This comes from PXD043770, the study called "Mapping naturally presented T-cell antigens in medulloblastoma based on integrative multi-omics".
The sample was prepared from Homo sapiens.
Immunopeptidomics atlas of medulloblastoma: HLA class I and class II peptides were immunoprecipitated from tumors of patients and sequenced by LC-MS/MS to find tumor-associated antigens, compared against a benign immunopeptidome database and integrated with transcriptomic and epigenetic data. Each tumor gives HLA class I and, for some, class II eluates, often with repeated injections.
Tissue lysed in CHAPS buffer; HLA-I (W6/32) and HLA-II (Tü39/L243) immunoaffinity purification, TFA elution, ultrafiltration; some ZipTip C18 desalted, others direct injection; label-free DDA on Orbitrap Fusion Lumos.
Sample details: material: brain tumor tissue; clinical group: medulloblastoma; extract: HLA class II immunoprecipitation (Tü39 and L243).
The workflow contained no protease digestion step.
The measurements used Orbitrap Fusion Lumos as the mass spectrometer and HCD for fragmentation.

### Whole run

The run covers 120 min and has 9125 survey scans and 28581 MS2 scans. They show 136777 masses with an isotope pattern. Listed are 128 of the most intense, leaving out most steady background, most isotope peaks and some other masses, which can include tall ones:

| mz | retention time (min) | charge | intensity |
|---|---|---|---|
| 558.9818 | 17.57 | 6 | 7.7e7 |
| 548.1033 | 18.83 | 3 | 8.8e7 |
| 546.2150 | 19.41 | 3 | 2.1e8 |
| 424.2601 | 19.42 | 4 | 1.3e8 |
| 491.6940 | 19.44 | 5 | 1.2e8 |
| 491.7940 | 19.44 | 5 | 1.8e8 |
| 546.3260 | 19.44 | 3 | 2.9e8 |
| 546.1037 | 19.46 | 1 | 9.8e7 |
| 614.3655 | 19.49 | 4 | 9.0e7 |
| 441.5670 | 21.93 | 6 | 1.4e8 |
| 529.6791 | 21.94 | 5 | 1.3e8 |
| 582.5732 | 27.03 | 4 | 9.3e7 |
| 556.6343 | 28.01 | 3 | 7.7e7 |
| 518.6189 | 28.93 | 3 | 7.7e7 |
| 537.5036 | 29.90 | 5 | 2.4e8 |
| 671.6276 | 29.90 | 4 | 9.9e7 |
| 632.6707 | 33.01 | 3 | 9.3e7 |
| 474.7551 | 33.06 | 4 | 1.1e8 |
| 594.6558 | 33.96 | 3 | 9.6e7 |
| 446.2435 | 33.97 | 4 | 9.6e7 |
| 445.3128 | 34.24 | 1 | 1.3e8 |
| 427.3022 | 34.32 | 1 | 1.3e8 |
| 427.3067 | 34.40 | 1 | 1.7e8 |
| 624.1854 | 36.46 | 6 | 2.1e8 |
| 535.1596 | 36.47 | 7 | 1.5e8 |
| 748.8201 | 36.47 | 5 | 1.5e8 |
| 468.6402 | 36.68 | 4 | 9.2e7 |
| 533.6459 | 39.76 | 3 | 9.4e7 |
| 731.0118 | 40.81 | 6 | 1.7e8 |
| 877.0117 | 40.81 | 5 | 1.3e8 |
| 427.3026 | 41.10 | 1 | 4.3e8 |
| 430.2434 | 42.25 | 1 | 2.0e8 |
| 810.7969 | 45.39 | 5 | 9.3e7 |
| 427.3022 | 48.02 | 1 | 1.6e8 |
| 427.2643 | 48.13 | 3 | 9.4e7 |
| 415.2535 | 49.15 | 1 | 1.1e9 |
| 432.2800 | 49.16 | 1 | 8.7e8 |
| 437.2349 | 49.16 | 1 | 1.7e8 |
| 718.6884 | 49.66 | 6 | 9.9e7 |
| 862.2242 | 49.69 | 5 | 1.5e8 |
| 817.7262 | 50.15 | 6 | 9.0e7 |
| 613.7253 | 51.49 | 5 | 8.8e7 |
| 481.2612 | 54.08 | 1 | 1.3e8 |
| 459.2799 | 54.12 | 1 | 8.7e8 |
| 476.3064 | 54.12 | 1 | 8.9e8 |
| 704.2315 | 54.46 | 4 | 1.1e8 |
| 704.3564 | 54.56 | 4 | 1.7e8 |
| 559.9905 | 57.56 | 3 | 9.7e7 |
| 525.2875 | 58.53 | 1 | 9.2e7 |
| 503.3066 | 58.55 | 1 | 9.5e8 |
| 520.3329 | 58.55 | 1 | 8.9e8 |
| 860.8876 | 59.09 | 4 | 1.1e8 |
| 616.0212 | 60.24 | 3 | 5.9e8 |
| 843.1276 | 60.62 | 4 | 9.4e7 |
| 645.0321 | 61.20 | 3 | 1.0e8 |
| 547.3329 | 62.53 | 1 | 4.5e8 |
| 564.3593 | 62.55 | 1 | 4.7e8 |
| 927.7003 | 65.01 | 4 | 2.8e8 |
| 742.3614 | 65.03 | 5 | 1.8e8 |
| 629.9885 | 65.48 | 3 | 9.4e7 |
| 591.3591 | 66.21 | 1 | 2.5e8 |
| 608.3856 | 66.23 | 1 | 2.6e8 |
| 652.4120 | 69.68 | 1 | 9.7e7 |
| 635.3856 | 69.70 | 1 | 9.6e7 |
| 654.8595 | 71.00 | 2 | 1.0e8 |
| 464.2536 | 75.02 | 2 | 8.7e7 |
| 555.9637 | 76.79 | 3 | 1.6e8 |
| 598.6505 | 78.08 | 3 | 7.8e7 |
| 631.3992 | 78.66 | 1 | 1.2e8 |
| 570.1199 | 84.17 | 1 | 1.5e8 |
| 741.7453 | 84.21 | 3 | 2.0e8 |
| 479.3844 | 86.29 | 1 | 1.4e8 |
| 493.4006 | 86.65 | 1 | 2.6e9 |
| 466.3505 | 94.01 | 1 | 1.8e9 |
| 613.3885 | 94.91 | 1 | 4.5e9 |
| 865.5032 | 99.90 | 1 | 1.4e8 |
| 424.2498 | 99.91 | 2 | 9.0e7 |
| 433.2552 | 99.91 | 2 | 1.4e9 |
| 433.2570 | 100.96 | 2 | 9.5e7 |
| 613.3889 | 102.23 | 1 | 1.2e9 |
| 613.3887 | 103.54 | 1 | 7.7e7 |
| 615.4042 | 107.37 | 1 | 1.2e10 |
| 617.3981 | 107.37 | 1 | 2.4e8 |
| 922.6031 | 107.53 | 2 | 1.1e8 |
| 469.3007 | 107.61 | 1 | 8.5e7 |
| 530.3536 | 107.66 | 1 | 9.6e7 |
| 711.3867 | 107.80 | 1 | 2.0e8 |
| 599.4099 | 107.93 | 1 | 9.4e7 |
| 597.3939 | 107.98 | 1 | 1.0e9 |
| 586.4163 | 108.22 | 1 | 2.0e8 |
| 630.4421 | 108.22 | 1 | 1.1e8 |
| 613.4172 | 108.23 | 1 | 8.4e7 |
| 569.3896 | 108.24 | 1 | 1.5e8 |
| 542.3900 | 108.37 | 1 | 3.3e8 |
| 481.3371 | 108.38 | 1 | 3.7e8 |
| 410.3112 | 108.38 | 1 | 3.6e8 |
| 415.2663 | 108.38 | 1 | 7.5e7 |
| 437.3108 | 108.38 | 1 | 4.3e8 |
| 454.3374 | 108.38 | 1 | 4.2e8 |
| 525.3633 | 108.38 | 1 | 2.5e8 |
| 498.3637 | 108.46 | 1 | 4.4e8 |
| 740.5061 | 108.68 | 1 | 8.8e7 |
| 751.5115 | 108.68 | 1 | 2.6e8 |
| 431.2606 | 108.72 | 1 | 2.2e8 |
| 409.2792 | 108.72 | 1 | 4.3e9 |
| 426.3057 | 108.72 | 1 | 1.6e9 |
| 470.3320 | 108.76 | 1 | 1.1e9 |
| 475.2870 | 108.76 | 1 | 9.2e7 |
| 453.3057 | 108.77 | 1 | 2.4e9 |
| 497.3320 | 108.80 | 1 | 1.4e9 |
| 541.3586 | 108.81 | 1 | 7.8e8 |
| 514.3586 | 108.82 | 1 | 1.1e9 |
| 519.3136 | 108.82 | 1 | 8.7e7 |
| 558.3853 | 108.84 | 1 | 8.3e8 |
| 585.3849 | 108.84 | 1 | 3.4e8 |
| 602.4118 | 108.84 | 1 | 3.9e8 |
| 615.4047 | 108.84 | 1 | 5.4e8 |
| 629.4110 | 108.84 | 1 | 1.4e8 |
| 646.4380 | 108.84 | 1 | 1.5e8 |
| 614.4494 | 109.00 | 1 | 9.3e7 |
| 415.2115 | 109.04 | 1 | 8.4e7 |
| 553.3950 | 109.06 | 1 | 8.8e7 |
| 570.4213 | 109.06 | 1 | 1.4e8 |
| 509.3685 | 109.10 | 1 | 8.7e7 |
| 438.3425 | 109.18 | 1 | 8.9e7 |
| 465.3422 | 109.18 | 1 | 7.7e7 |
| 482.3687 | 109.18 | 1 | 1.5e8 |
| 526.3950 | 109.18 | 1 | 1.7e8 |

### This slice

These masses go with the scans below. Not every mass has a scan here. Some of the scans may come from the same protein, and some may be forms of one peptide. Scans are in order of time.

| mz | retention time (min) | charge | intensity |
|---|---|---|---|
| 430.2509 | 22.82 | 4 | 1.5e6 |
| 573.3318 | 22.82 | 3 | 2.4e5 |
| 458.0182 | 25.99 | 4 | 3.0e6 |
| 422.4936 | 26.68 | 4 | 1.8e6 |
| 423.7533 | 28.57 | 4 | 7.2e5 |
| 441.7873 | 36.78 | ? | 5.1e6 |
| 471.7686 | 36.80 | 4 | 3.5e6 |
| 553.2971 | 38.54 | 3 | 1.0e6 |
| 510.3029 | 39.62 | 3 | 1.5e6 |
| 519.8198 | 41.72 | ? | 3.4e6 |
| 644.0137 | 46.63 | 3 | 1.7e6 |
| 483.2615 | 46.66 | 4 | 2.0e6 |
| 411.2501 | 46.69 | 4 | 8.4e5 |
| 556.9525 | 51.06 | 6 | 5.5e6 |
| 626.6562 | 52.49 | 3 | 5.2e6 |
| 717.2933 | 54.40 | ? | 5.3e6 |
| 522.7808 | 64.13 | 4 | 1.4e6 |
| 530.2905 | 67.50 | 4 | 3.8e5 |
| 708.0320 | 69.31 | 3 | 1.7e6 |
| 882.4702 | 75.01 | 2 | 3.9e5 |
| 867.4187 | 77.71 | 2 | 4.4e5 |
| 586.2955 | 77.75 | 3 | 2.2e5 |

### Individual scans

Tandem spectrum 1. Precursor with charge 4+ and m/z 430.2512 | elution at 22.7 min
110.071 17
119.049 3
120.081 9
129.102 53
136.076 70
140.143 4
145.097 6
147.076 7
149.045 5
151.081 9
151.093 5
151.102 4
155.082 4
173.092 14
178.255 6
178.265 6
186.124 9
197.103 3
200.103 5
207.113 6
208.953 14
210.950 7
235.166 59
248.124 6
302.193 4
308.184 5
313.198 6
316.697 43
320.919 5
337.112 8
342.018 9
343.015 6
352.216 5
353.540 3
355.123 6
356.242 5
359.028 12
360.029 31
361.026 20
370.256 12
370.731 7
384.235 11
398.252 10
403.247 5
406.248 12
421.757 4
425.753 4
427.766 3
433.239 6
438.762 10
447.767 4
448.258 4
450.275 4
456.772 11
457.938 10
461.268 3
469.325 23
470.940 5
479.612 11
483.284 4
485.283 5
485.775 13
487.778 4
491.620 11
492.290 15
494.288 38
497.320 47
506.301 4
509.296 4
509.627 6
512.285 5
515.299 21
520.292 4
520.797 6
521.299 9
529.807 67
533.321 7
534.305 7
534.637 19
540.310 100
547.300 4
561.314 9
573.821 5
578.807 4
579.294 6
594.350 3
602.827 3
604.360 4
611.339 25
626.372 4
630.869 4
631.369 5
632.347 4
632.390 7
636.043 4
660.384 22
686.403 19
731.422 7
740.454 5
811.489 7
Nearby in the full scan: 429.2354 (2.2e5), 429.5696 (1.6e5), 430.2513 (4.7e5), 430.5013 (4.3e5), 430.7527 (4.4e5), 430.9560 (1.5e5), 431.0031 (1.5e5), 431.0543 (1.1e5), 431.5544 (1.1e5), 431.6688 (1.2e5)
Peak annotations:
| m/z | ion |
|---|---|
| 147.076 | y_2+ +AG |
| 248.124 | y_3+ +T |
| 433.239 | y_5+ +GK |
| 494.288 | y_10++ |
| 529.807 | y_11++ +A |
| 353.540 | y_11+++ |
| 611.339 | y_12++ +Y |
| 521.299 | y_15+++ +RAL |
| 540.310 | y_16+++ +G |
| 313.198 | b_3+ +VGR |
| 384.235 | b_4+ +A |
| 497.320 | b_5+ +L |
| 660.384 | b_6+ +Y |
| 731.422 | b_7+ +A |
| 448.258 | b_13+++ |
| 485.283 | y_10-H2O++ |
| 485.775 | y_10-NH3++ |
| 520.797 | y_11-H2O++ |
| 602.827 | y_12-NH3++ |
| 129.102 | a_2+ |
| 356.242 | a_4+ |
| 469.325 | a_5+ |
| 632.390 | a_6+ |
| 425.753 | parent-H2O++++ |
| 145.097 | internal-TA-CO |
| 155.082 | internal-TA-H2O |
| 173.092 | internal-TA |
| 186.124 | internal-KG |
| 200.103 | internal-AQ |
| 398.252 | internal-GRAL |
| 136.076 | Imm-Y |
Putative IDs:
* VGRALYAQARAKGKTAG - 99%

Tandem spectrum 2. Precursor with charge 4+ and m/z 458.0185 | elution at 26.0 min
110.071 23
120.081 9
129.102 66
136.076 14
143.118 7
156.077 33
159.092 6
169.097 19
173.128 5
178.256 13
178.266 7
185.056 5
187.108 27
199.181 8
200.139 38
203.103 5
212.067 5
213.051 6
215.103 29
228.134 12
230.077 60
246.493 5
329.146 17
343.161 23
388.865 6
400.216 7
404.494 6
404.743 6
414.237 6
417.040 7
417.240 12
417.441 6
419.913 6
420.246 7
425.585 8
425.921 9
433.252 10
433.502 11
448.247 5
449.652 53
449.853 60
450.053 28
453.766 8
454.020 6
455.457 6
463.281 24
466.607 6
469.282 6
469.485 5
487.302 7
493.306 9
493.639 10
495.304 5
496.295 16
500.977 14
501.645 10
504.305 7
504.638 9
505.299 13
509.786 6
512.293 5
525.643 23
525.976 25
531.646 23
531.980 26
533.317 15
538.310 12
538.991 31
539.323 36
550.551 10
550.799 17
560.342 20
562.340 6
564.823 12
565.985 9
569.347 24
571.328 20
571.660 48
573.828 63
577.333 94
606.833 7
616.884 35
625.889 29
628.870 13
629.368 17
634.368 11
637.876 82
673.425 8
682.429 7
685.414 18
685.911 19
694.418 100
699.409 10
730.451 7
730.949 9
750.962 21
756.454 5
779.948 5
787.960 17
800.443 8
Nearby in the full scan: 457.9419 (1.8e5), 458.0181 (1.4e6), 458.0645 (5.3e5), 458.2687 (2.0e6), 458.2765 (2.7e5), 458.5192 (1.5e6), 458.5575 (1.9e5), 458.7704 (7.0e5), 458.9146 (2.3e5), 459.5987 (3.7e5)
Peak annotations:
| m/z | ion |
|---|---|
| 156.077 | y_1+ +H |
| 538.310 | y_9++ |
| 573.828 | y_10++ +A |
| 637.876 | y_11++ +K |
| 425.585 | y_11+++ |
| 694.418 | y_12++ +I |
| 463.281 | y_12+++ |
| 750.962 | y_13++ +I |
| 500.977 | y_13+++ |
| 538.991 | y_14+++ +N |
| 404.494 | y_14++++ |
| 577.333 | y_15+++ +D |
| 433.252 | y_15++++ |
| 215.103 | b_2+ +VD |
| 329.146 | b_3+ +N |
| 564.823 | y_10-H2O++ |
| 628.870 | y_11-H2O++ |
| 629.368 | y_11-NH3++ |
| 685.414 | y_12-H2O++ |
| 685.911 | y_12-NH3++ |
| 187.108 | a_2+ |
| 453.766 | parent-NH3++++ |
| 343.161 | internal-DNI |
| 110.071 | Imm-H |
| 404.743 | y_14++++ isotope |
| 425.921 | y_11+++ isotope |
| 433.502 | y_15++++ isotope |
| 454.020 | parent-NH3++++ isotope |
| 539.323 | y_14+++ isotope |
Putative IDs:
* VDNIIKAAPRKRVPDH - 99%

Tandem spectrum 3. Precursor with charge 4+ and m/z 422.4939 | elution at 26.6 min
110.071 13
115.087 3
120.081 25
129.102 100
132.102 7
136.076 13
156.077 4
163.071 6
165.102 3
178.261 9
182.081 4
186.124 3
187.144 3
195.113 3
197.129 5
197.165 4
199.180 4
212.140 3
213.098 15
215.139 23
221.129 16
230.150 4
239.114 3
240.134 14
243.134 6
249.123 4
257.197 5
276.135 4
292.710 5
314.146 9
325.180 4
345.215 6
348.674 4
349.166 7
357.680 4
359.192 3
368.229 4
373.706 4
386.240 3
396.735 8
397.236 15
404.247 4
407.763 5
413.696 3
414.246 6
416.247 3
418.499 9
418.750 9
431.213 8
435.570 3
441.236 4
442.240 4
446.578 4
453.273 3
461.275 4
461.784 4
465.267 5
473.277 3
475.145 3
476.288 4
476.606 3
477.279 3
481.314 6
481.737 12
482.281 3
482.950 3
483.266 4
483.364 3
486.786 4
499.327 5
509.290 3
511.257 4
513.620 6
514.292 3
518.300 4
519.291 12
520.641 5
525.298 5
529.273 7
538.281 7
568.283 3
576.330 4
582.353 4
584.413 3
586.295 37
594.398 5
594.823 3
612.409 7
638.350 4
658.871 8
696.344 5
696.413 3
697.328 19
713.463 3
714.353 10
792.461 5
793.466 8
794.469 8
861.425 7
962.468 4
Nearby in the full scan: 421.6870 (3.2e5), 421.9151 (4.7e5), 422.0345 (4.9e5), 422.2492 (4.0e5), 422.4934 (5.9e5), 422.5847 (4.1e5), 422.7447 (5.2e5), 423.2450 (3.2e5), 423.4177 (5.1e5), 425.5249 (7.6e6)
Peak annotations:
| m/z | ion |
|---|---|
| 213.098 | y_2+ +HG |
| 314.146 | y_3+ +T |
| 442.240 | y_4+ +K |
| 529.273 | y_5+ +S |
| 586.295 | y_6+ +G |
| 714.353 | y_7+ +Q |
| 357.680 | y_7++ |
| 861.425 | y_8+ +F |
| 431.213 | y_8++ |
| 962.468 | y_9+ +T |
| 481.737 | y_9++ |
| 538.281 | y_10++ +L |
| 359.192 | y_10+++ |
| 594.823 | y_11++ +I |
| 658.871 | y_12++ +K |
| 482.281 | y_13+++ +K |
| 525.298 | y_14+++ +E |
| 243.134 | b_2+ +IE |
| 499.327 | b_4+ +KK |
| 612.409 | b_5+ +I |
| 511.257 | y_5-H2O+ |
| 568.283 | y_6-H2O+ |
| 696.344 | y_7-H2O+ |
| 697.328 | y_7-NH3+ |
| 348.674 | y_7-H2O++ |
| 349.166 | y_7-NH3++ |
| 481.314 | b_4-H2O+ |
| 594.398 | b_5-H2O+ |
| 215.139 | a_2+ |
| 584.413 | a_5+ |
| 368.229 | internal-EKK-H2O |
| 386.240 | internal-EKK |
| 483.364 | internal-KKIL |
| 110.071 | Imm-H |
| 120.081 | Imm-F |
Putative IDs:
* IEKKILTFQGSKTHG - 99%

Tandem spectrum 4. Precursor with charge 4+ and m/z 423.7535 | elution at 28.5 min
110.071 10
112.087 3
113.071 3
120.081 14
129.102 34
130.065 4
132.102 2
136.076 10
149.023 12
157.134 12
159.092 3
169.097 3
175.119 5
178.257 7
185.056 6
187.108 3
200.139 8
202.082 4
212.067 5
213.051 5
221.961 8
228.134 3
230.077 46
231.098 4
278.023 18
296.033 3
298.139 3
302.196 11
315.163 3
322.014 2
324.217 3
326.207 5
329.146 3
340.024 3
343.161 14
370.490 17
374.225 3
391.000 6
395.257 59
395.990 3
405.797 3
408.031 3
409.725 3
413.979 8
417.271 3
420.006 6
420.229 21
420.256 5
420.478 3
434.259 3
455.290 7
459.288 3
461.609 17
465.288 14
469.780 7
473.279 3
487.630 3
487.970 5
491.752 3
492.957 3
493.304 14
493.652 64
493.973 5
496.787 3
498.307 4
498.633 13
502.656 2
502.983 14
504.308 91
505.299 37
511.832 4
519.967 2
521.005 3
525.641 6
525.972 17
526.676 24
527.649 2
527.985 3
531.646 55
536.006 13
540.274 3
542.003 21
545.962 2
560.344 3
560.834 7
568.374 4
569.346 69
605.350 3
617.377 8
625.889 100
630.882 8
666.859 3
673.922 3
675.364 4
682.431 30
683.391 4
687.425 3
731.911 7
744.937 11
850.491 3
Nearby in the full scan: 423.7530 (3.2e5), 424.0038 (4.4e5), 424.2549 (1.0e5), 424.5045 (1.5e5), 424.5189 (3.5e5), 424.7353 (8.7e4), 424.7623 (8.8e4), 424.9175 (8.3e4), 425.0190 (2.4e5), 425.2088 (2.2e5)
Compared with scan 2, this peptide measures about 137.06 Da lighter. The peaks in common include that scan's b_3+. Shifted by that mass, divided by the ion's charge: that scan's y_9++ to 469.780 (y_8++ here), y_10++ to 505.299 (y_9++ here), y_11++ to 569.346 (y_10++ here), y_12++ to 625.889 (y_11++ here), y_13++ to 682.431 (y_12++ here).
Peak annotations:
| m/z | ion |
|---|---|
| 231.098 | y_2+ +PD |
| 434.259 | y_7++ |
| 469.780 | y_8++ +A |
| 505.299 | y_9++ +A |
| 569.346 | y_10++ +K |
| 625.889 | y_11++ +I |
| 682.431 | y_12++ +I |
| 455.290 | y_12+++ |
| 493.304 | y_13+++ +N |
| 531.646 | y_14+++ +D |
| 329.146 | b_3+ +VDN |
| 487.970 | b_13+++ |
| 850.491 | y_7-NH3+ |
| 496.787 | y_9-NH3++ |
| 560.344 | y_10-H2O++ |
| 560.834 | y_10-NH3++ |
| 617.377 | y_11-NH3++ |
| 673.922 | y_12-NH3++ |
| 187.108 | a_2+ |
| 343.161 | internal-DNI |
| 112.087 | Imm-R-NH3 |
Putative IDs:
* VDNIIKAAPRKRVPD - 98%

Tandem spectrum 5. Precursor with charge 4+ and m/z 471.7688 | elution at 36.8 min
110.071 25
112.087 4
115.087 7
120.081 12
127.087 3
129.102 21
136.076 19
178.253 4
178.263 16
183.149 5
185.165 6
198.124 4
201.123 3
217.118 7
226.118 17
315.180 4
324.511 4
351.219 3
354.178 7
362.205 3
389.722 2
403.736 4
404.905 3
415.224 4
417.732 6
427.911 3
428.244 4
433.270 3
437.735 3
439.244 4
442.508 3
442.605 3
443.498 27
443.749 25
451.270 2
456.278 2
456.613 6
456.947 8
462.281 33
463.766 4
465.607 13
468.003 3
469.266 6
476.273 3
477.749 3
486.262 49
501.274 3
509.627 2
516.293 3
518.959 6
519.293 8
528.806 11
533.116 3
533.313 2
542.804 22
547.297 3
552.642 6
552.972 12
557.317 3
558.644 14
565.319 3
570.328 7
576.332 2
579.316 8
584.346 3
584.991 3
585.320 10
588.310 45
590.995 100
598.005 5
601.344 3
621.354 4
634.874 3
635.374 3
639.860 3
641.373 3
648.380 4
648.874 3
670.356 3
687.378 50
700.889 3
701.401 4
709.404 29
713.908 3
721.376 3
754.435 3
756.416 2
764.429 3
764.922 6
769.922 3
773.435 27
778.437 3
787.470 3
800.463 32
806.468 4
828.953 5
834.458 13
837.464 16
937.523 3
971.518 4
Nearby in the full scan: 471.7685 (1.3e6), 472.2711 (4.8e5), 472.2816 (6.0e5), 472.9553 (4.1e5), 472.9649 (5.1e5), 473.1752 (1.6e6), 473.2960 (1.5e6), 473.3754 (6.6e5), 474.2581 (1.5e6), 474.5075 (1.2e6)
Peak annotations:
| m/z | ion |
|---|---|
| 217.118 | y_2+ +PT |
| 501.274 | y_4+ +RQ |
| 588.310 | y_5+ +S |
| 687.378 | y_6+ +V |
| 800.463 | y_7+ +L |
| 937.523 | y_8+ +H |
| 469.266 | y_8++ |
| 709.404 | y_12++ |
| 773.435 | y_13++ +Q |
| 837.464 | y_14++ +Q |
| 558.644 | y_14+++ |
| 590.995 | y_15+++ +P |
| 443.498 | y_15++++ |
| 834.458 | b_7+ |
| 417.732 | b_7++ |
| 542.804 | b_9++ +LH |
| 362.205 | b_9+++ |
| 648.874 | b_11++ +LV |
| 670.356 | y_6-NH3+ |
| 700.889 | y_12-NH3++ |
| 764.429 | y_13-H2O++ |
| 764.922 | y_13-NH3++ |
| 828.953 | y_14-NH3++ |
| 183.149 | a_2+ |
| 806.468 | a_7+ |
| 198.124 | internal-PQ-CO |
| 226.118 | internal-PQ |
| 354.178 | internal-PQQ |
| 721.376 | internal-PQQPRN |
| 110.071 | Imm-H |
| 112.087 | Imm-R-NH3 |
| 443.749 | y_15++++ isotope |
Putative IDs:
* LPQQPRNLHLVSRQPT - 99%

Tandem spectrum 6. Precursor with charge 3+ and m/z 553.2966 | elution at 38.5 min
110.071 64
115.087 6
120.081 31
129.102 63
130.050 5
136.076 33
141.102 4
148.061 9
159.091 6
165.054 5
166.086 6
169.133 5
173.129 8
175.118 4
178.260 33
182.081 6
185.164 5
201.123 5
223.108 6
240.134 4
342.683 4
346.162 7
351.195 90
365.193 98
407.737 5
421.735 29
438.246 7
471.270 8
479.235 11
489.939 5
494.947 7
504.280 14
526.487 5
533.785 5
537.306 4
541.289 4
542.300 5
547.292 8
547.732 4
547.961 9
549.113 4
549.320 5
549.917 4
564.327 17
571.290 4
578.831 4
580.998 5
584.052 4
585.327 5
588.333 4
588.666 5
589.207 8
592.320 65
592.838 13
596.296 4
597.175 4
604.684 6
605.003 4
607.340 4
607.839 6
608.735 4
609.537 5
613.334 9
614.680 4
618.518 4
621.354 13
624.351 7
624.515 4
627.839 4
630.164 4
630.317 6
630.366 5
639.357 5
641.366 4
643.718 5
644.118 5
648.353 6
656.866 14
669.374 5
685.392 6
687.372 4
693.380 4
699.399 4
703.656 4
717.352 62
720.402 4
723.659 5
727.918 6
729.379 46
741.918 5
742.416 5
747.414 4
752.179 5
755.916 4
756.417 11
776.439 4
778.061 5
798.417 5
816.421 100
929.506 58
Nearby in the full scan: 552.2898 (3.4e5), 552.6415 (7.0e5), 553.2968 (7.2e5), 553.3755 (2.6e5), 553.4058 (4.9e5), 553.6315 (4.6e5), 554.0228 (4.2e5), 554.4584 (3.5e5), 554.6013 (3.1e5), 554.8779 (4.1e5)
Peak annotations:
| m/z | ion |
|---|---|
| 148.061 | y_1+ +E |
| 346.162 | y_3+ +PT |
| 630.317 | y_5+ +RQ |
| 717.352 | y_6+ +S |
| 816.421 | y_7+ +V |
| 929.506 | y_8+ +L |
| 533.785 | y_9++ +H |
| 365.193 | b_3+ +[Gln->pyro-Glu]-QPR |
| 479.235 | b_4+ +N |
| 592.320 | b_5+ +L |
| 729.379 | b_6+ +H |
| 421.735 | b_7++ +L |
| 471.270 | b_8++ +V |
| 592.838 | b_10++ +SR |
| 656.866 | b_11++ +Q |
| 755.916 | b_13++ +PT |
| 130.050 | y_1-H2O+ |
| 798.417 | y_7-H2O+ |
| 648.353 | b_11-NH3++ |
| 564.327 | a_5+ |
| 547.292 | parent-H2O+++ |
| 110.071 | Imm-H |
Putative IDs:
* [Gln->pyro-Glu]-QPRNLHLVSRQPTE - 99%

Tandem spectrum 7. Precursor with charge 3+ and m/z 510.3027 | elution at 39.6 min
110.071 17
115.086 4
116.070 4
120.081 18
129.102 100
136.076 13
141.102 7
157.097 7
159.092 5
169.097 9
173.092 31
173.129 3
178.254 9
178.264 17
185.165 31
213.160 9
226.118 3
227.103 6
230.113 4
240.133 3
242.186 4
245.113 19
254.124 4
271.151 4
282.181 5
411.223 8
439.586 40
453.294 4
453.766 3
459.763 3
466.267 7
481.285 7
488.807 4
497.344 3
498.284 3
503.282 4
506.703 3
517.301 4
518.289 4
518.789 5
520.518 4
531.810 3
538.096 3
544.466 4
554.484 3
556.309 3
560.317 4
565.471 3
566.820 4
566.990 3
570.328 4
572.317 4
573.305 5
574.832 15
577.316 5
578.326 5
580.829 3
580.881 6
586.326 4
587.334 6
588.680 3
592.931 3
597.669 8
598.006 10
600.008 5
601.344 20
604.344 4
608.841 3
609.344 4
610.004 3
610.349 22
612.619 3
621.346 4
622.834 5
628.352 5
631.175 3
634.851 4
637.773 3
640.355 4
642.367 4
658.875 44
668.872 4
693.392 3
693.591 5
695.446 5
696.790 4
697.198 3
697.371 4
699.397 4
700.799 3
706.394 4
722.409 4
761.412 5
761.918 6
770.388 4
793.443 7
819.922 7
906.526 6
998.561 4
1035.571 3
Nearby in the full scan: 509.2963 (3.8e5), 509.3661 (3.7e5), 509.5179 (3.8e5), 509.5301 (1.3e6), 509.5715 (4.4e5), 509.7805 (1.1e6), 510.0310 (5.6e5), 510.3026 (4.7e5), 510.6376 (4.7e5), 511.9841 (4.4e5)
Peak annotations:
| m/z | ion |
|---|---|
| 116.070 | y_1+ +P |
| 722.409 | y_6+ |
| 793.443 | y_7+ +A |
| 906.526 | y_8+ +I |
| 453.766 | y_8++ |
| 1035.571 | y_9+ +E |
| 518.289 | y_9++ |
| 574.832 | y_10++ +L |
| 610.349 | y_11++ +A |
| 658.875 | y_12++ +P |
| 439.586 | y_12+++ |
| 213.160 | b_2+ +IV |
| 601.344 | y_11-H2O++ |
| 699.397 | y_13-H2O++ |
| 185.165 | a_2+ |
| 282.181 | internal-PAL |
| 411.223 | internal-PALE |
| 110.071 | Imm-H |
| 518.789 | y_9++ isotope |
Putative IDs:
* IVPALEIANAHRKP - 99%

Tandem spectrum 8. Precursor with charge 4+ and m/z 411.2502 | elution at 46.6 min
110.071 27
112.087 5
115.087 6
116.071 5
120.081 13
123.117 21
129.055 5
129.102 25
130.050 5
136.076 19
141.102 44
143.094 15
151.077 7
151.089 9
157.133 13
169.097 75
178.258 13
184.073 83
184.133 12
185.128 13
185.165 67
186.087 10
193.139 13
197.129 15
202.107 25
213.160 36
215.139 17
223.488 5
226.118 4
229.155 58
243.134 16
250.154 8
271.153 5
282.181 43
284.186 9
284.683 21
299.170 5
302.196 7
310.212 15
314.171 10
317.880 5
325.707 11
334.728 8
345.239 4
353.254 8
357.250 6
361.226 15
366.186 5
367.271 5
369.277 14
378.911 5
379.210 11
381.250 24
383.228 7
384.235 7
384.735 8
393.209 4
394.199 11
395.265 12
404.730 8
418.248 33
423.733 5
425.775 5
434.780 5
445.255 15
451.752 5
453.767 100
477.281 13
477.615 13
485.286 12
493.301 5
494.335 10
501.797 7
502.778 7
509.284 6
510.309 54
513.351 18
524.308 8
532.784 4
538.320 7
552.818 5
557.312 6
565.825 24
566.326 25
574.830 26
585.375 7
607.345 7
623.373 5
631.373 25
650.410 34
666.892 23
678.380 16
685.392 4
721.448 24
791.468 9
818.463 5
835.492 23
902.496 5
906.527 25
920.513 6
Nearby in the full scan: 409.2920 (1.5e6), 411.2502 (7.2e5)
Compared with scan 7, this peptide measures about 113.09 Da heavier. Shared peaks include that scan's b_2+. Shifted by that mass, divided by the ion's charge: scan 7's y_1+ to 229.155 (y_2+ here), y_6+ to 835.492 (y_7+ here), y_7+ to 906.527 (y_8+ here), y_8++ to 510.309 (y_9++ here), y_9++ to 574.830 (y_10++ here).
Peak annotations:
| m/z | ion |
|---|---|
| 229.155 | y_2+ +PL |
| 357.250 | y_3+ +K |
| 513.351 | y_4+ +R |
| 650.410 | y_5+ +H |
| 325.707 | y_5++ |
| 721.448 | y_6+ +A |
| 361.226 | y_6++ |
| 835.492 | y_7+ +N |
| 418.248 | y_7++ |
| 906.527 | y_8+ +A |
| 453.767 | y_8++ |
| 510.309 | y_9++ +I |
| 574.830 | y_10++ +E |
| 631.373 | y_11++ +L |
| 666.892 | y_12++ +A |
| 477.281 | y_13+++ +P |
| 213.160 | b_2+ +IV |
| 310.212 | b_3+ +P |
| 381.250 | b_4+ +A |
| 494.335 | b_5+ +L |
| 623.373 | b_6+ +E |
| 818.463 | y_7-NH3+ |
| 445.255 | y_8-NH3++ |
| 501.797 | y_9-NH3++ |
| 565.825 | y_10-H2O++ |
| 185.165 | a_2+ |
| 353.254 | a_4+ |
| 141.102 | internal-PA-CO |
| 157.133 | internal-AL-CO |
| 169.097 | internal-PA |
| 185.128 | internal-AL |
| 186.087 | internal-AN |
| 197.129 | internal-VP |
| 215.139 | internal-LE-CO |
| 243.134 | internal-LE |
| 282.181 | internal-PAL |
| 299.170 | internal-IAN |
| 314.171 | internal-ALE |
| 493.301 | internal-AHRK |
| 524.308 | internal-PALEI |
| 110.071 | Imm-H |
| 112.087 | Imm-R-NH3 |
| 477.615 | y_13+++ isotope |
| 566.326 | y_10-H2O++ isotope |
Putative IDs:
* IVPALEIANAHRKPL - 99%

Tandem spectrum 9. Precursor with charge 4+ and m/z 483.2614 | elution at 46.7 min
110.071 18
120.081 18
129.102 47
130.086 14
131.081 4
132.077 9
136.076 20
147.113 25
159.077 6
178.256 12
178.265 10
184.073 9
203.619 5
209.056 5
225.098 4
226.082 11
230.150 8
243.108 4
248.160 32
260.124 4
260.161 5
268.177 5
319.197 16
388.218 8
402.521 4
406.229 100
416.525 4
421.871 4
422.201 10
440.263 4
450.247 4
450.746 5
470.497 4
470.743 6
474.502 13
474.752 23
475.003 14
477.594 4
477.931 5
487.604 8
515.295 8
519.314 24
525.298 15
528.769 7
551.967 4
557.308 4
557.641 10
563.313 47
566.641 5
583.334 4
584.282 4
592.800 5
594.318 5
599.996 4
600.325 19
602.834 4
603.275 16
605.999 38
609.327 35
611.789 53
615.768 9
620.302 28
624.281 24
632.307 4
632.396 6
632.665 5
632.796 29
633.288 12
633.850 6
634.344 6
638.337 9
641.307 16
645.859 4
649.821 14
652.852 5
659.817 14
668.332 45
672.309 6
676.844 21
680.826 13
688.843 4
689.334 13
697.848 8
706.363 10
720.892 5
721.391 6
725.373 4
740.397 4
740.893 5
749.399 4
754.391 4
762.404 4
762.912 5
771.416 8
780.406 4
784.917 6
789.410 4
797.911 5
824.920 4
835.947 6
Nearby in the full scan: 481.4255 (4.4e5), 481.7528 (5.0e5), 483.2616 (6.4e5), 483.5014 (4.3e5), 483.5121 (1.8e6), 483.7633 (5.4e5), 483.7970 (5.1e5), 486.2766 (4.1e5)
Peak annotations:
| m/z | ion |
|---|---|
| 147.113 | y_1+ +K |
| 248.160 | y_2+ +T |
| 319.197 | y_3+ +A |
| 406.229 | y_4+ +S |
| 203.619 | y_4++ |
| 519.314 | y_5+ +I |
| 260.161 | y_5++ |
| 632.396 | y_6+ +L |
| 652.852 | y_11++ |
| 487.604 | y_12+++ +R |
| 525.298 | y_13+++ +I |
| 563.313 | y_14+++ +N |
| 605.999 | y_15+++ +Q |
| 243.108 | b_2+ +NQ |
| 649.821 | b_10++ |
| 706.363 | b_11++ +L |
| 762.912 | b_12++ +I |
| 129.102 | y_1-H2O+ |
| 130.086 | y_1-NH3+ |
| 230.150 | y_2-H2O+ |
| 388.218 | y_4-H2O+ |
| 835.947 | y_14-NH3++ |
| 225.098 | b_2-H2O+ |
| 226.082 | b_2-NH3+ |
| 641.307 | b_10-NH3++ |
| 697.848 | b_11-NH3++ |
| 754.391 | b_12-NH3++ |
| 797.911 | b_13-NH3++ |
| 260.124 | internal-SAT |
Putative IDs:
* NQNIRTWRNDLISATK - 99%

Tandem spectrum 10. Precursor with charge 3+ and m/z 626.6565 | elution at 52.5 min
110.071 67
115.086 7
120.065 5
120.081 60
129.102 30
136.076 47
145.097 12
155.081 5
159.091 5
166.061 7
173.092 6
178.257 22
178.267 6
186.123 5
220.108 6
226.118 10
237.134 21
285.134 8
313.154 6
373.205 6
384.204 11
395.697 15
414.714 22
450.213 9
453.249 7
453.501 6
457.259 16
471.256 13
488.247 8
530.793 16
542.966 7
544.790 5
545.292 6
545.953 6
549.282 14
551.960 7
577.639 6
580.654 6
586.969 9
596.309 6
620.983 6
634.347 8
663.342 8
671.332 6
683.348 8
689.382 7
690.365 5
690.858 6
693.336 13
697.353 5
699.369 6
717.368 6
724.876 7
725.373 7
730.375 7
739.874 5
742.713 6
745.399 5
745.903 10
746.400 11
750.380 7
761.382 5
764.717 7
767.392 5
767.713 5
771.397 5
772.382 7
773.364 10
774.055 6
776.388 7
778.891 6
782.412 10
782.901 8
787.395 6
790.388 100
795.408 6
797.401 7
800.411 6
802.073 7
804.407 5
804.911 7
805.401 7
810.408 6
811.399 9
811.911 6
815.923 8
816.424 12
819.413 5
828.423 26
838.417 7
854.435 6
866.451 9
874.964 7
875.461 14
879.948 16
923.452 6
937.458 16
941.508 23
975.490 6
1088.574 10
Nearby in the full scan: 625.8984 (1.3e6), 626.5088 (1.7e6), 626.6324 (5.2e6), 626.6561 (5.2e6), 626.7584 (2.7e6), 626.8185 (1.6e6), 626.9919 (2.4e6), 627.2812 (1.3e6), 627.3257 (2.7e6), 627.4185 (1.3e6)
Peak annotations:
| m/z | ion |
|---|---|
| 120.065 | y_1+ +T |
| 693.336 | y_6+ |
| 790.388 | y_7+ +P |
| 395.697 | y_7++ |
| 937.458 | y_8+ +F |
| 874.964 | y_15++ |
| 828.423 | b_7+ |
| 414.714 | b_7++ |
| 941.508 | b_8+ +I |
| 471.256 | b_8++ |
| 1088.574 | b_9+ +F |
| 544.790 | b_9++ |
| 815.923 | b_14++ |
| 879.948 | b_15++ +Q |
| 772.382 | y_7-H2O+ |
| 773.364 | y_7-NH3+ |
| 866.451 | y_15-NH3++ |
| 285.134 | b_5-NH3++ |
| 810.408 | b_7-H2O+ |
| 811.399 | b_7-NH3+ |
| 771.397 | b_13-H2O++ |
| 620.983 | parent-NH3+++ |
| 671.332 | internal-PSRMAQ |
| 120.081 | Imm-F |
| 545.292 | b_9++ isotope |
| 816.424 | b_14++ isotope |
| 875.461 | y_15++ isotope |
Putative IDs:
* [Acetyl]-SGKDRIEIFPSRMAQT - 99%

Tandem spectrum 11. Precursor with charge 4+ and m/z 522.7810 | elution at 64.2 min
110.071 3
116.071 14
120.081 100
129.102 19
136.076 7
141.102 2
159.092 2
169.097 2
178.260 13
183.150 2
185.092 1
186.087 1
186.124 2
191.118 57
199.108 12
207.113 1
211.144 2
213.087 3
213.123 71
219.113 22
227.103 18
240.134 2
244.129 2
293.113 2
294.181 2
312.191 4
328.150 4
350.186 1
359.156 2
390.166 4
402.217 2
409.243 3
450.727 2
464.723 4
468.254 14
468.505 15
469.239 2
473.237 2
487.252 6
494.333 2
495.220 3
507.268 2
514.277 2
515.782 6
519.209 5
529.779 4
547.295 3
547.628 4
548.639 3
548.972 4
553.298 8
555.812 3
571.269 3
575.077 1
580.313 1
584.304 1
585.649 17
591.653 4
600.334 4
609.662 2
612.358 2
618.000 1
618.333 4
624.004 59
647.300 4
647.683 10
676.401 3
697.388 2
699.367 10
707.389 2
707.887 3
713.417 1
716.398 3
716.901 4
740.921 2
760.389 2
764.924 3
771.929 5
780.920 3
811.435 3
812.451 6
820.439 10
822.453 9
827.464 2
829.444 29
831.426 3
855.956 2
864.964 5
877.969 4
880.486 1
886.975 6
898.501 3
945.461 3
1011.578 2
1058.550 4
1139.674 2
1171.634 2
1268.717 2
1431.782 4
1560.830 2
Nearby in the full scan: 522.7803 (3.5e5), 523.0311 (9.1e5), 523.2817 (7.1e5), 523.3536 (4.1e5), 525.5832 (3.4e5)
Peak annotations:
| m/z | ion |
|---|---|
| 116.071 | y_1+ +P |
| 213.123 | y_2+ +P |
| 328.150 | y_3+ +D |
| 571.269 | y_5+ +DK |
| 699.367 | y_6+ +K |
| 350.186 | y_6++ |
| 812.451 | y_7+ +L |
| 555.812 | y_10++ +ANI |
| 612.358 | y_11++ +I |
| 676.401 | y_12++ +K |
| 740.921 | y_13++ +E |
| 822.453 | y_14++ +Y |
| 548.639 | y_14+++ |
| 886.975 | y_15++ +E |
| 591.653 | y_15+++ |
| 624.004 | y_16+++ +P |
| 468.254 | y_16++++ |
| 647.683 | y_17+++ +A |
| 219.113 | b_2+ +FA |
| 547.295 | y_10-NH3++ |
| 877.969 | y_15-H2O++ |
| 191.118 | a_2+ |
| 141.102 | internal-AP-CO |
| 169.097 | internal-AP |
| 185.092 | internal-DP-CO |
| 186.087 | internal-AN |
| 199.108 | internal-PE-CO |
| 213.087 | internal-DP |
| 227.103 | internal-PE |
| 244.129 | internal-KD |
| 293.113 | internal-EY |
| 359.156 | internal-DKD |
| 390.166 | internal-PEY |
| 487.252 | internal-KDKD |
| 519.209 | internal-PEYE |
| 647.300 | internal-PEYEK |
| 760.389 | internal-PEYEKI |
| 120.081 | Imm-F |
| 136.076 | Imm-Y |
| 468.505 | y_16++++ isotope |
| 548.972 | y_14+++ isotope |
Putative IDs:
* FAPEYEKIANILKDKDPP - 99%

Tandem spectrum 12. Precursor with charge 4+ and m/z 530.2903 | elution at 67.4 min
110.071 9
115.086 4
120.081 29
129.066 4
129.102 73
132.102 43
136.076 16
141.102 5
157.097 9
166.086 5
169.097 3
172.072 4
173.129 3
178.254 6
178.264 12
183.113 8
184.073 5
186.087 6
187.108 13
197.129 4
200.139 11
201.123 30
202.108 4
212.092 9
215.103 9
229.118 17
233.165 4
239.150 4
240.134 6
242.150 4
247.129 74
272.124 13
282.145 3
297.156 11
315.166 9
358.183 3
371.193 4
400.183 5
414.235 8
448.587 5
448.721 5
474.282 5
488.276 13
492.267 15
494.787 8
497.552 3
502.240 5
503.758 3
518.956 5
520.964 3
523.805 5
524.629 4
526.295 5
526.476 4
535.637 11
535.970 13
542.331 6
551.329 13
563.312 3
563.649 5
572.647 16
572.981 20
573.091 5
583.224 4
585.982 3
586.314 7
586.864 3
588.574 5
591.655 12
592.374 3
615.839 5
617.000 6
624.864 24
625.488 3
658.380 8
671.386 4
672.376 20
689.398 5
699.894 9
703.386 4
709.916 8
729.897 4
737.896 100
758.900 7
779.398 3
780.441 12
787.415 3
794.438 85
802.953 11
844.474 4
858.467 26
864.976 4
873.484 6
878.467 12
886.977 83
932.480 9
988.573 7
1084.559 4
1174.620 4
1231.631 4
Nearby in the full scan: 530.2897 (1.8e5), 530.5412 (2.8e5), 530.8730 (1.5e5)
Peak annotations:
| m/z | ion |
|---|---|
| 132.102 | y_1+ +L |
| 247.129 | y_2+ +D |
| 200.139 | b_2+ +AK |
| 315.166 | b_3+ +D |
| 414.235 | b_4+ +V |
| 542.331 | b_5+ +K |
| 689.398 | b_6+ +F |
| 932.480 | b_9+ +GAD |
| 615.839 | b_12++ +ARA |
| 672.376 | b_13++ +L |
| 448.587 | b_13+++ |
| 737.896 | b_14++ +M |
| 492.267 | b_14+++ |
| 794.438 | b_15++ +L |
| 858.467 | b_16++ +Q |
| 572.647 | b_16+++ |
| 886.977 | b_17++ +G |
| 591.655 | b_17+++ |
| 229.118 | y_2-H2O+ |
| 183.113 | b_2-NH3+ |
| 297.156 | b_3-H2O+ |
| 671.386 | b_6-H2O+ |
| 878.467 | b_17-NH3++ |
| 129.066 | internal-GA |
| 129.102 | internal-GV-CO |
| 157.097 | internal-GV |
| 186.087 | internal-QG |
| 187.108 | internal-DV-CO |
| 215.103 | internal-DV |
| 242.150 | internal-LQ |
| 272.124 | internal-GVD |
| 400.183 | internal-QGVD |
| 120.081 | Imm-F |
| 572.981 | b_16+++ isotope |
Putative IDs:
* AKDVKFGADARALMLQGVDL - 99%

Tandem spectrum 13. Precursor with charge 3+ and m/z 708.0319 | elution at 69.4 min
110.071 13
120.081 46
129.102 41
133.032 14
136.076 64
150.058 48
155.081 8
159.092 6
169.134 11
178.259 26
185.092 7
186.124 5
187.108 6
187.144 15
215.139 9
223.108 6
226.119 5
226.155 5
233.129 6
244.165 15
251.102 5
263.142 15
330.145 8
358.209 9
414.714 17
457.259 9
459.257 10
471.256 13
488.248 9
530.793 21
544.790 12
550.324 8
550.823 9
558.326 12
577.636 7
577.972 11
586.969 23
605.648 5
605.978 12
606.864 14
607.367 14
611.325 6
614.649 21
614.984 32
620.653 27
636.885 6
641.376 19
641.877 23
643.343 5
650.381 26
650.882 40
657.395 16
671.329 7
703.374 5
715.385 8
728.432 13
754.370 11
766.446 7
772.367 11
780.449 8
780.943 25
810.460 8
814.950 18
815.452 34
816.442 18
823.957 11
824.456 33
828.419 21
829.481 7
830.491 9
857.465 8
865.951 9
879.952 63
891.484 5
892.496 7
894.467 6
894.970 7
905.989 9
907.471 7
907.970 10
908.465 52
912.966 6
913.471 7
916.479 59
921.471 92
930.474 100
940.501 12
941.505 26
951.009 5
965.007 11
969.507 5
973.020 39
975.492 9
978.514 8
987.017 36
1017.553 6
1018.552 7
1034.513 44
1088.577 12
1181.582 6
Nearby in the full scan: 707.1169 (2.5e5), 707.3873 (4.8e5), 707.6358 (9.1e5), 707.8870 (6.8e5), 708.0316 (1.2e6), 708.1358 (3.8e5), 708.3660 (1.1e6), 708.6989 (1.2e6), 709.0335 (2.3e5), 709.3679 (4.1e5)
Relative to scan 10, this peptide measures about 244.13 Da heavier. The peaks in common include that scan's b_7+, b_7++, b_8+, b_8++, b_9+, b_9++ and b_15++. Shifted by that mass: that scan's y_7+ to 1034.513 (y_9+ here), y_8+ to 1181.582 (y_10+ here).
Peak annotations:
| m/z | ion |
|---|---|
| 150.058 | y_1+ +M |
| 263.142 | y_2+ +I |
| 1034.513 | y_9+ |
| 1181.582 | y_10+ +F |
| 828.419 | b_7+ |
| 414.714 | b_7++ |
| 941.505 | b_8+ +I |
| 471.256 | b_8++ |
| 1088.577 | b_9+ +F |
| 544.790 | b_9++ |
| 879.952 | b_15++ |
| 930.474 | b_16++ +T |
| 987.017 | b_17++ +I |
| 921.471 | b_16-H2O++ |
| 671.329 | internal-PSRMAQ |
| 120.081 | Imm-F |
Putative IDs:
* [Acetyl]-SGKDRIEIFPSRMAQTIM - 90%

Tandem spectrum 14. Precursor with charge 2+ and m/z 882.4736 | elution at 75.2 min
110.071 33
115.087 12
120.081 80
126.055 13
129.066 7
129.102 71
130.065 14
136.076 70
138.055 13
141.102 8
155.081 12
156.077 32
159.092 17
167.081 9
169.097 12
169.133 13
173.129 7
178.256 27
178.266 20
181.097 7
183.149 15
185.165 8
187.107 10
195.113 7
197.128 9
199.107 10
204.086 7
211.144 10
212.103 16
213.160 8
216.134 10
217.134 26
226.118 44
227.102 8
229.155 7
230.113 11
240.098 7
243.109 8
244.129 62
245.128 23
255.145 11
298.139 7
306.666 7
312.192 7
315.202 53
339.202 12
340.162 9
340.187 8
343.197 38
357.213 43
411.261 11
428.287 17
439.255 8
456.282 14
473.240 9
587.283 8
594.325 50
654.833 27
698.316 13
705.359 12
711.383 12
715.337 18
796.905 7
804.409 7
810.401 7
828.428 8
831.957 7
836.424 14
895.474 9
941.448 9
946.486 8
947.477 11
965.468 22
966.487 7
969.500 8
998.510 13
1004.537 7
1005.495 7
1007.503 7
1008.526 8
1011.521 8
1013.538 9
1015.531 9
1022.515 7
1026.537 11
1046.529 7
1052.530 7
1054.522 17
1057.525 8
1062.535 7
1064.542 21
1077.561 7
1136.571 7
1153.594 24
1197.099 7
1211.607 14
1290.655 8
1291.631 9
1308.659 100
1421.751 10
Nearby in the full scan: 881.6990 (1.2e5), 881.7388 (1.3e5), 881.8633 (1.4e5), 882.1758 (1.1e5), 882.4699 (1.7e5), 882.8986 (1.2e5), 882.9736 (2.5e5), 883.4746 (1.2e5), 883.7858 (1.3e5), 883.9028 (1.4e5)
Peak annotations:
| m/z | ion |
|---|---|
| 156.077 | y_1+ +H |
| 255.145 | y_2+ +V |
| 594.325 | y_5+ +PEL |
| 836.424 | y_7+ +NQ |
| 965.468 | y_8+ +E |
| 1064.542 | y_9+ +V |
| 1211.607 | y_10+ +F |
| 1308.659 | y_11+ +P |
| 654.833 | y_11++ |
| 1421.751 | y_12+ +L |
| 187.107 | b_2+ +VS |
| 244.129 | b_3+ +G |
| 343.197 | b_4+ +V |
| 456.282 | b_5+ +L |
| 705.359 | y_6-NH3+ |
| 1046.529 | y_9-H2O+ |
| 1290.655 | y_11-H2O+ |
| 1291.631 | y_11-NH3+ |
| 169.097 | b_2-H2O+ |
| 226.118 | b_3-H2O+ |
| 1153.594 | b_11-NH3+ |
| 216.134 | a_3+ |
| 315.202 | a_4+ |
| 428.287 | a_5+ |
| 183.149 | internal-LP-CO |
| 185.165 | internal-VL-CO |
| 199.107 | internal-PE-CO |
| 211.144 | internal-LP |
| 213.160 | internal-VL |
| 217.134 | internal-PF-CO |
| 227.102 | internal-PE |
| 243.109 | internal-NQ |
| 245.128 | internal-PF |
| 340.162 | internal-NQP |
| 340.187 | internal-PEL |
| 357.213 | internal-SGVL |
| 439.255 | internal-PELV |
| 473.240 | internal-PFVE |
| 587.283 | internal-PFVEN |
| 715.337 | internal-PFVENQ |
| 110.071 | Imm-H |
| 120.081 | Imm-F |
Putative IDs:
* VSGVLPFVENQPELVH - 99%

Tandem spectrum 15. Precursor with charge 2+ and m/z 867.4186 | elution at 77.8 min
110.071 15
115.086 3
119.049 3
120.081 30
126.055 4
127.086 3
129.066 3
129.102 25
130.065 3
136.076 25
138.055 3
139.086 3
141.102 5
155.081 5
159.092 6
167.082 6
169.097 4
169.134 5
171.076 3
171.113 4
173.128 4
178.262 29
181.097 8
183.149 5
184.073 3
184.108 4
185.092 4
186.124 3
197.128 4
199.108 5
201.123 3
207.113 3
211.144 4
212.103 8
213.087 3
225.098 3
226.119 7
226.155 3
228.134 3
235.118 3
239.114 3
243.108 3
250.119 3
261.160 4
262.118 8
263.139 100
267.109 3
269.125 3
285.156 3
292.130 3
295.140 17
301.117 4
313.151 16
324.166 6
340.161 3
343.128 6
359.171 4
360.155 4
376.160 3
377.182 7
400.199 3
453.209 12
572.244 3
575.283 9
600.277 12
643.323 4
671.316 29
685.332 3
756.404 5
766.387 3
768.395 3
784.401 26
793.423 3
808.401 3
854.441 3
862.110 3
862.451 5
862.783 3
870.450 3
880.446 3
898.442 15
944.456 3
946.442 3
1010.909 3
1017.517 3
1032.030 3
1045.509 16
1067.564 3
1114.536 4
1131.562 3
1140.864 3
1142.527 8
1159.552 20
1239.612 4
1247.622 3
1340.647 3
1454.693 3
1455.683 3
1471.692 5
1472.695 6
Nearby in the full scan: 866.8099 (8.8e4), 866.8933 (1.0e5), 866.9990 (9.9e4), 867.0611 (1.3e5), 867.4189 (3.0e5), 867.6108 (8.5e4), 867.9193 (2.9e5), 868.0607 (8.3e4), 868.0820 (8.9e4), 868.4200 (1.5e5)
Peak annotations:
| m/z | ion |
|---|---|
| 263.139 | y_2+ +PF |
| 377.182 | y_3+ +N |
| 575.283 | y_5+ +PT |
| 324.166 | b_3+ +VSH |
| 453.209 | b_4+ +E |
| 600.277 | b_5+ +F |
| 671.316 | b_6+ +A |
| 784.401 | b_7+ +I |
| 898.442 | b_8+ +N |
| 1045.509 | b_9+ +F |
| 1159.552 | b_10+ +N |
| 1471.692 | b_13+ +PTN |
| 359.171 | y_3-H2O+ |
| 360.155 | y_3-NH3+ |
| 169.097 | b_2-H2O+ |
| 766.387 | b_7-H2O+ |
| 1142.527 | b_10-NH3+ |
| 643.323 | a_6+ |
| 756.404 | a_7+ |
| 870.450 | a_8+ |
| 1017.517 | a_9+ |
| 1131.562 | a_10+ |
| 171.113 | internal-PT-CO |
| 181.097 | internal-PT-H2O |
| 184.108 | internal-NP-CO |
| 199.108 | internal-PT |
| 212.103 | internal-NP |
| 225.098 | internal-SH |
| 228.134 | internal-IN |
| 239.114 | internal-HE-CO |
| 262.118 | internal-NF |
| 267.109 | internal-HE |
| 295.140 | internal-NPT-H2O |
| 313.151 | internal-NPT |
| 376.160 | internal-NFN |
| 110.071 | Imm-H |
| 120.081 | Imm-F |
| 1472.695 | b_13+ isotope |
Putative IDs:
* VSHEFAINFNPTNPF - 99%

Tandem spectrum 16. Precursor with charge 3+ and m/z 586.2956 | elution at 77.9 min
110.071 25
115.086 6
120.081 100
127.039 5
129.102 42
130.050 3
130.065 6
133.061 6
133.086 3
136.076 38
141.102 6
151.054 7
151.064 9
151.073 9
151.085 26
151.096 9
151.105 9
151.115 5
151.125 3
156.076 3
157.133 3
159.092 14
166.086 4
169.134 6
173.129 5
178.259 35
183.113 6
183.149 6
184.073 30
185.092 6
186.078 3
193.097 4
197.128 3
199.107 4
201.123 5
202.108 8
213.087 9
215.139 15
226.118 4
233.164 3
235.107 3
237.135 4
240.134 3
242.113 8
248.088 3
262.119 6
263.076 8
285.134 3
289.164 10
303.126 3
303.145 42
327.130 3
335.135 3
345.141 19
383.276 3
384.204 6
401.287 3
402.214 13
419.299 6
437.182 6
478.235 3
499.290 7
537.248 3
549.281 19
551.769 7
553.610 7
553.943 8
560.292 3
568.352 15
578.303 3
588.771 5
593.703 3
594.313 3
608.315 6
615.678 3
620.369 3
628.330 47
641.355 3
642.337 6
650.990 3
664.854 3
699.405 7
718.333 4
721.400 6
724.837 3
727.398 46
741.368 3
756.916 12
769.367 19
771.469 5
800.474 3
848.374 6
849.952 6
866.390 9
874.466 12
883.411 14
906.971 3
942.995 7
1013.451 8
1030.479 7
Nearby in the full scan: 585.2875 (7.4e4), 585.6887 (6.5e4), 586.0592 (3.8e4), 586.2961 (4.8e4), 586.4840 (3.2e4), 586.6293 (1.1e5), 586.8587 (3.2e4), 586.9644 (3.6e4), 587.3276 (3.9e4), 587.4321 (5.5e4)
Peak annotations:
| m/z | ion |
|---|---|
| 166.086 | y_1+ +F |
| 303.145 | y_2+ +H |
| 402.214 | y_3+ +V |
| 549.281 | y_4+ +F |
| 769.367 | y_6+ +GY |
| 883.411 | y_7+ +N |
| 1030.479 | y_8+ +F |
| 499.290 | b_5+ |
| 628.330 | b_6+ +E |
| 727.398 | b_7+ +V |
| 874.466 | b_8+ +F |
| 285.134 | y_2-H2O+ |
| 384.204 | y_3-H2O+ |
| 866.390 | y_7-NH3+ |
| 1013.451 | y_8-NH3+ |
| 183.113 | b_2-NH3+ |
| 240.134 | b_3-NH3+ |
| 120.081 | b_3-H2O++ |
| 185.092 | b_4-NH3++ |
| 699.405 | a_7+ |
| 237.135 | internal-VH |
| 262.119 | internal-FN |
| 335.135 | internal-NGY |
| 110.071 | Imm-H |
| 136.076 | Imm-Y |
Putative IDs:
* KAGELEVFNGYFVHF - 99%

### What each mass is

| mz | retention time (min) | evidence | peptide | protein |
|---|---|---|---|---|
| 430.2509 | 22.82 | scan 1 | VGRALYAQARAKGKTAG | ITIH2 |
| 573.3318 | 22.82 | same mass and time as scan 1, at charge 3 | VGRALYAQARAKGKTAG | ITIH2 |
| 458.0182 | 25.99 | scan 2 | VDNIIKAAPRKRVPDH | CCT2 |
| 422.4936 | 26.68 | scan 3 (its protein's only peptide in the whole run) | IEKKILTFQGSKTHG | NRCAM (rests on one peptide) |
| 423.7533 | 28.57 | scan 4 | VDNIIKAAPRKRVPD | CCT2 |
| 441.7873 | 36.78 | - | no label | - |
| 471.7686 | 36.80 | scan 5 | LPQQPRNLHLVSRQPT | AXL |
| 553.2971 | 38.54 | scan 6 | [Gln->pyro-Glu]-QPRNLHLVSRQPTE | AXL |
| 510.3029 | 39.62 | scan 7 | IVPALEIANAHRKP | HSPD1 |
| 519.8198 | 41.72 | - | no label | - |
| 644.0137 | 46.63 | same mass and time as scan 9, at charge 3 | NQNIRTWRNDLISATK | ITIH2 |
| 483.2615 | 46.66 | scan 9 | NQNIRTWRNDLISATK | ITIH2 |
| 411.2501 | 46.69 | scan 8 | IVPALEIANAHRKPL | HSPD1 |
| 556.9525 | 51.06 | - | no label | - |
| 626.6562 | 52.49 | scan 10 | [Acetyl]-SGKDRIEIFPSRMAQT | ATP6V1D |
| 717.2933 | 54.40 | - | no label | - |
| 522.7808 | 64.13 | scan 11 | FAPEYEKIANILKDKDPP | PDIA4 |
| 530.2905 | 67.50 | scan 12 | AKDVKFGADARALMLQGVDL | HSPD1 |
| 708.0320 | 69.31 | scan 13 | [Acetyl]-SGKDRIEIFPSRMAQTIM | ATP6V1D |
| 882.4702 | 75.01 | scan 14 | VSGVLPFVENQPELVH | ANKRD46 |
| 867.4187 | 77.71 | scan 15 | VSHEFAINFNPTNPF | CPNE2 |
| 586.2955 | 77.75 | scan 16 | KAGELEVFNGYFVHF | ITIH2 |

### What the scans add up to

- Scans 1, 9 and 16: 3 peptides of Inter-alpha-trypsin inhibitor heavy chain H2 (ITIH2, P19823). These scans cover residues 137-153, 284-298 and 352-367 of its 946 residues.
- Scans 2 and 4: 2 peptides of T-complex protein 1 subunit beta (CCT2, P78371). These scans cover residues 517-532 of its 535 residues.
- Scans 5 and 6: 2 peptides of Tyrosine-protein kinase receptor UFO (AXL, P30530). These scans cover residues 224-240 of its 894 residues.
- Scans 7, 8 and 12: 3 peptides of 60 kDa heat shock protein, mitochondrial (HSPD1, P10809). These scans cover residues 27-46 and 257-271 of its 573 residues.
- Scans 10 and 13: 2 peptides of V-type proton ATPase subunit D (ATP6V1D, Q9Y5K8). These scans cover residues 2-19 of its 247 residues.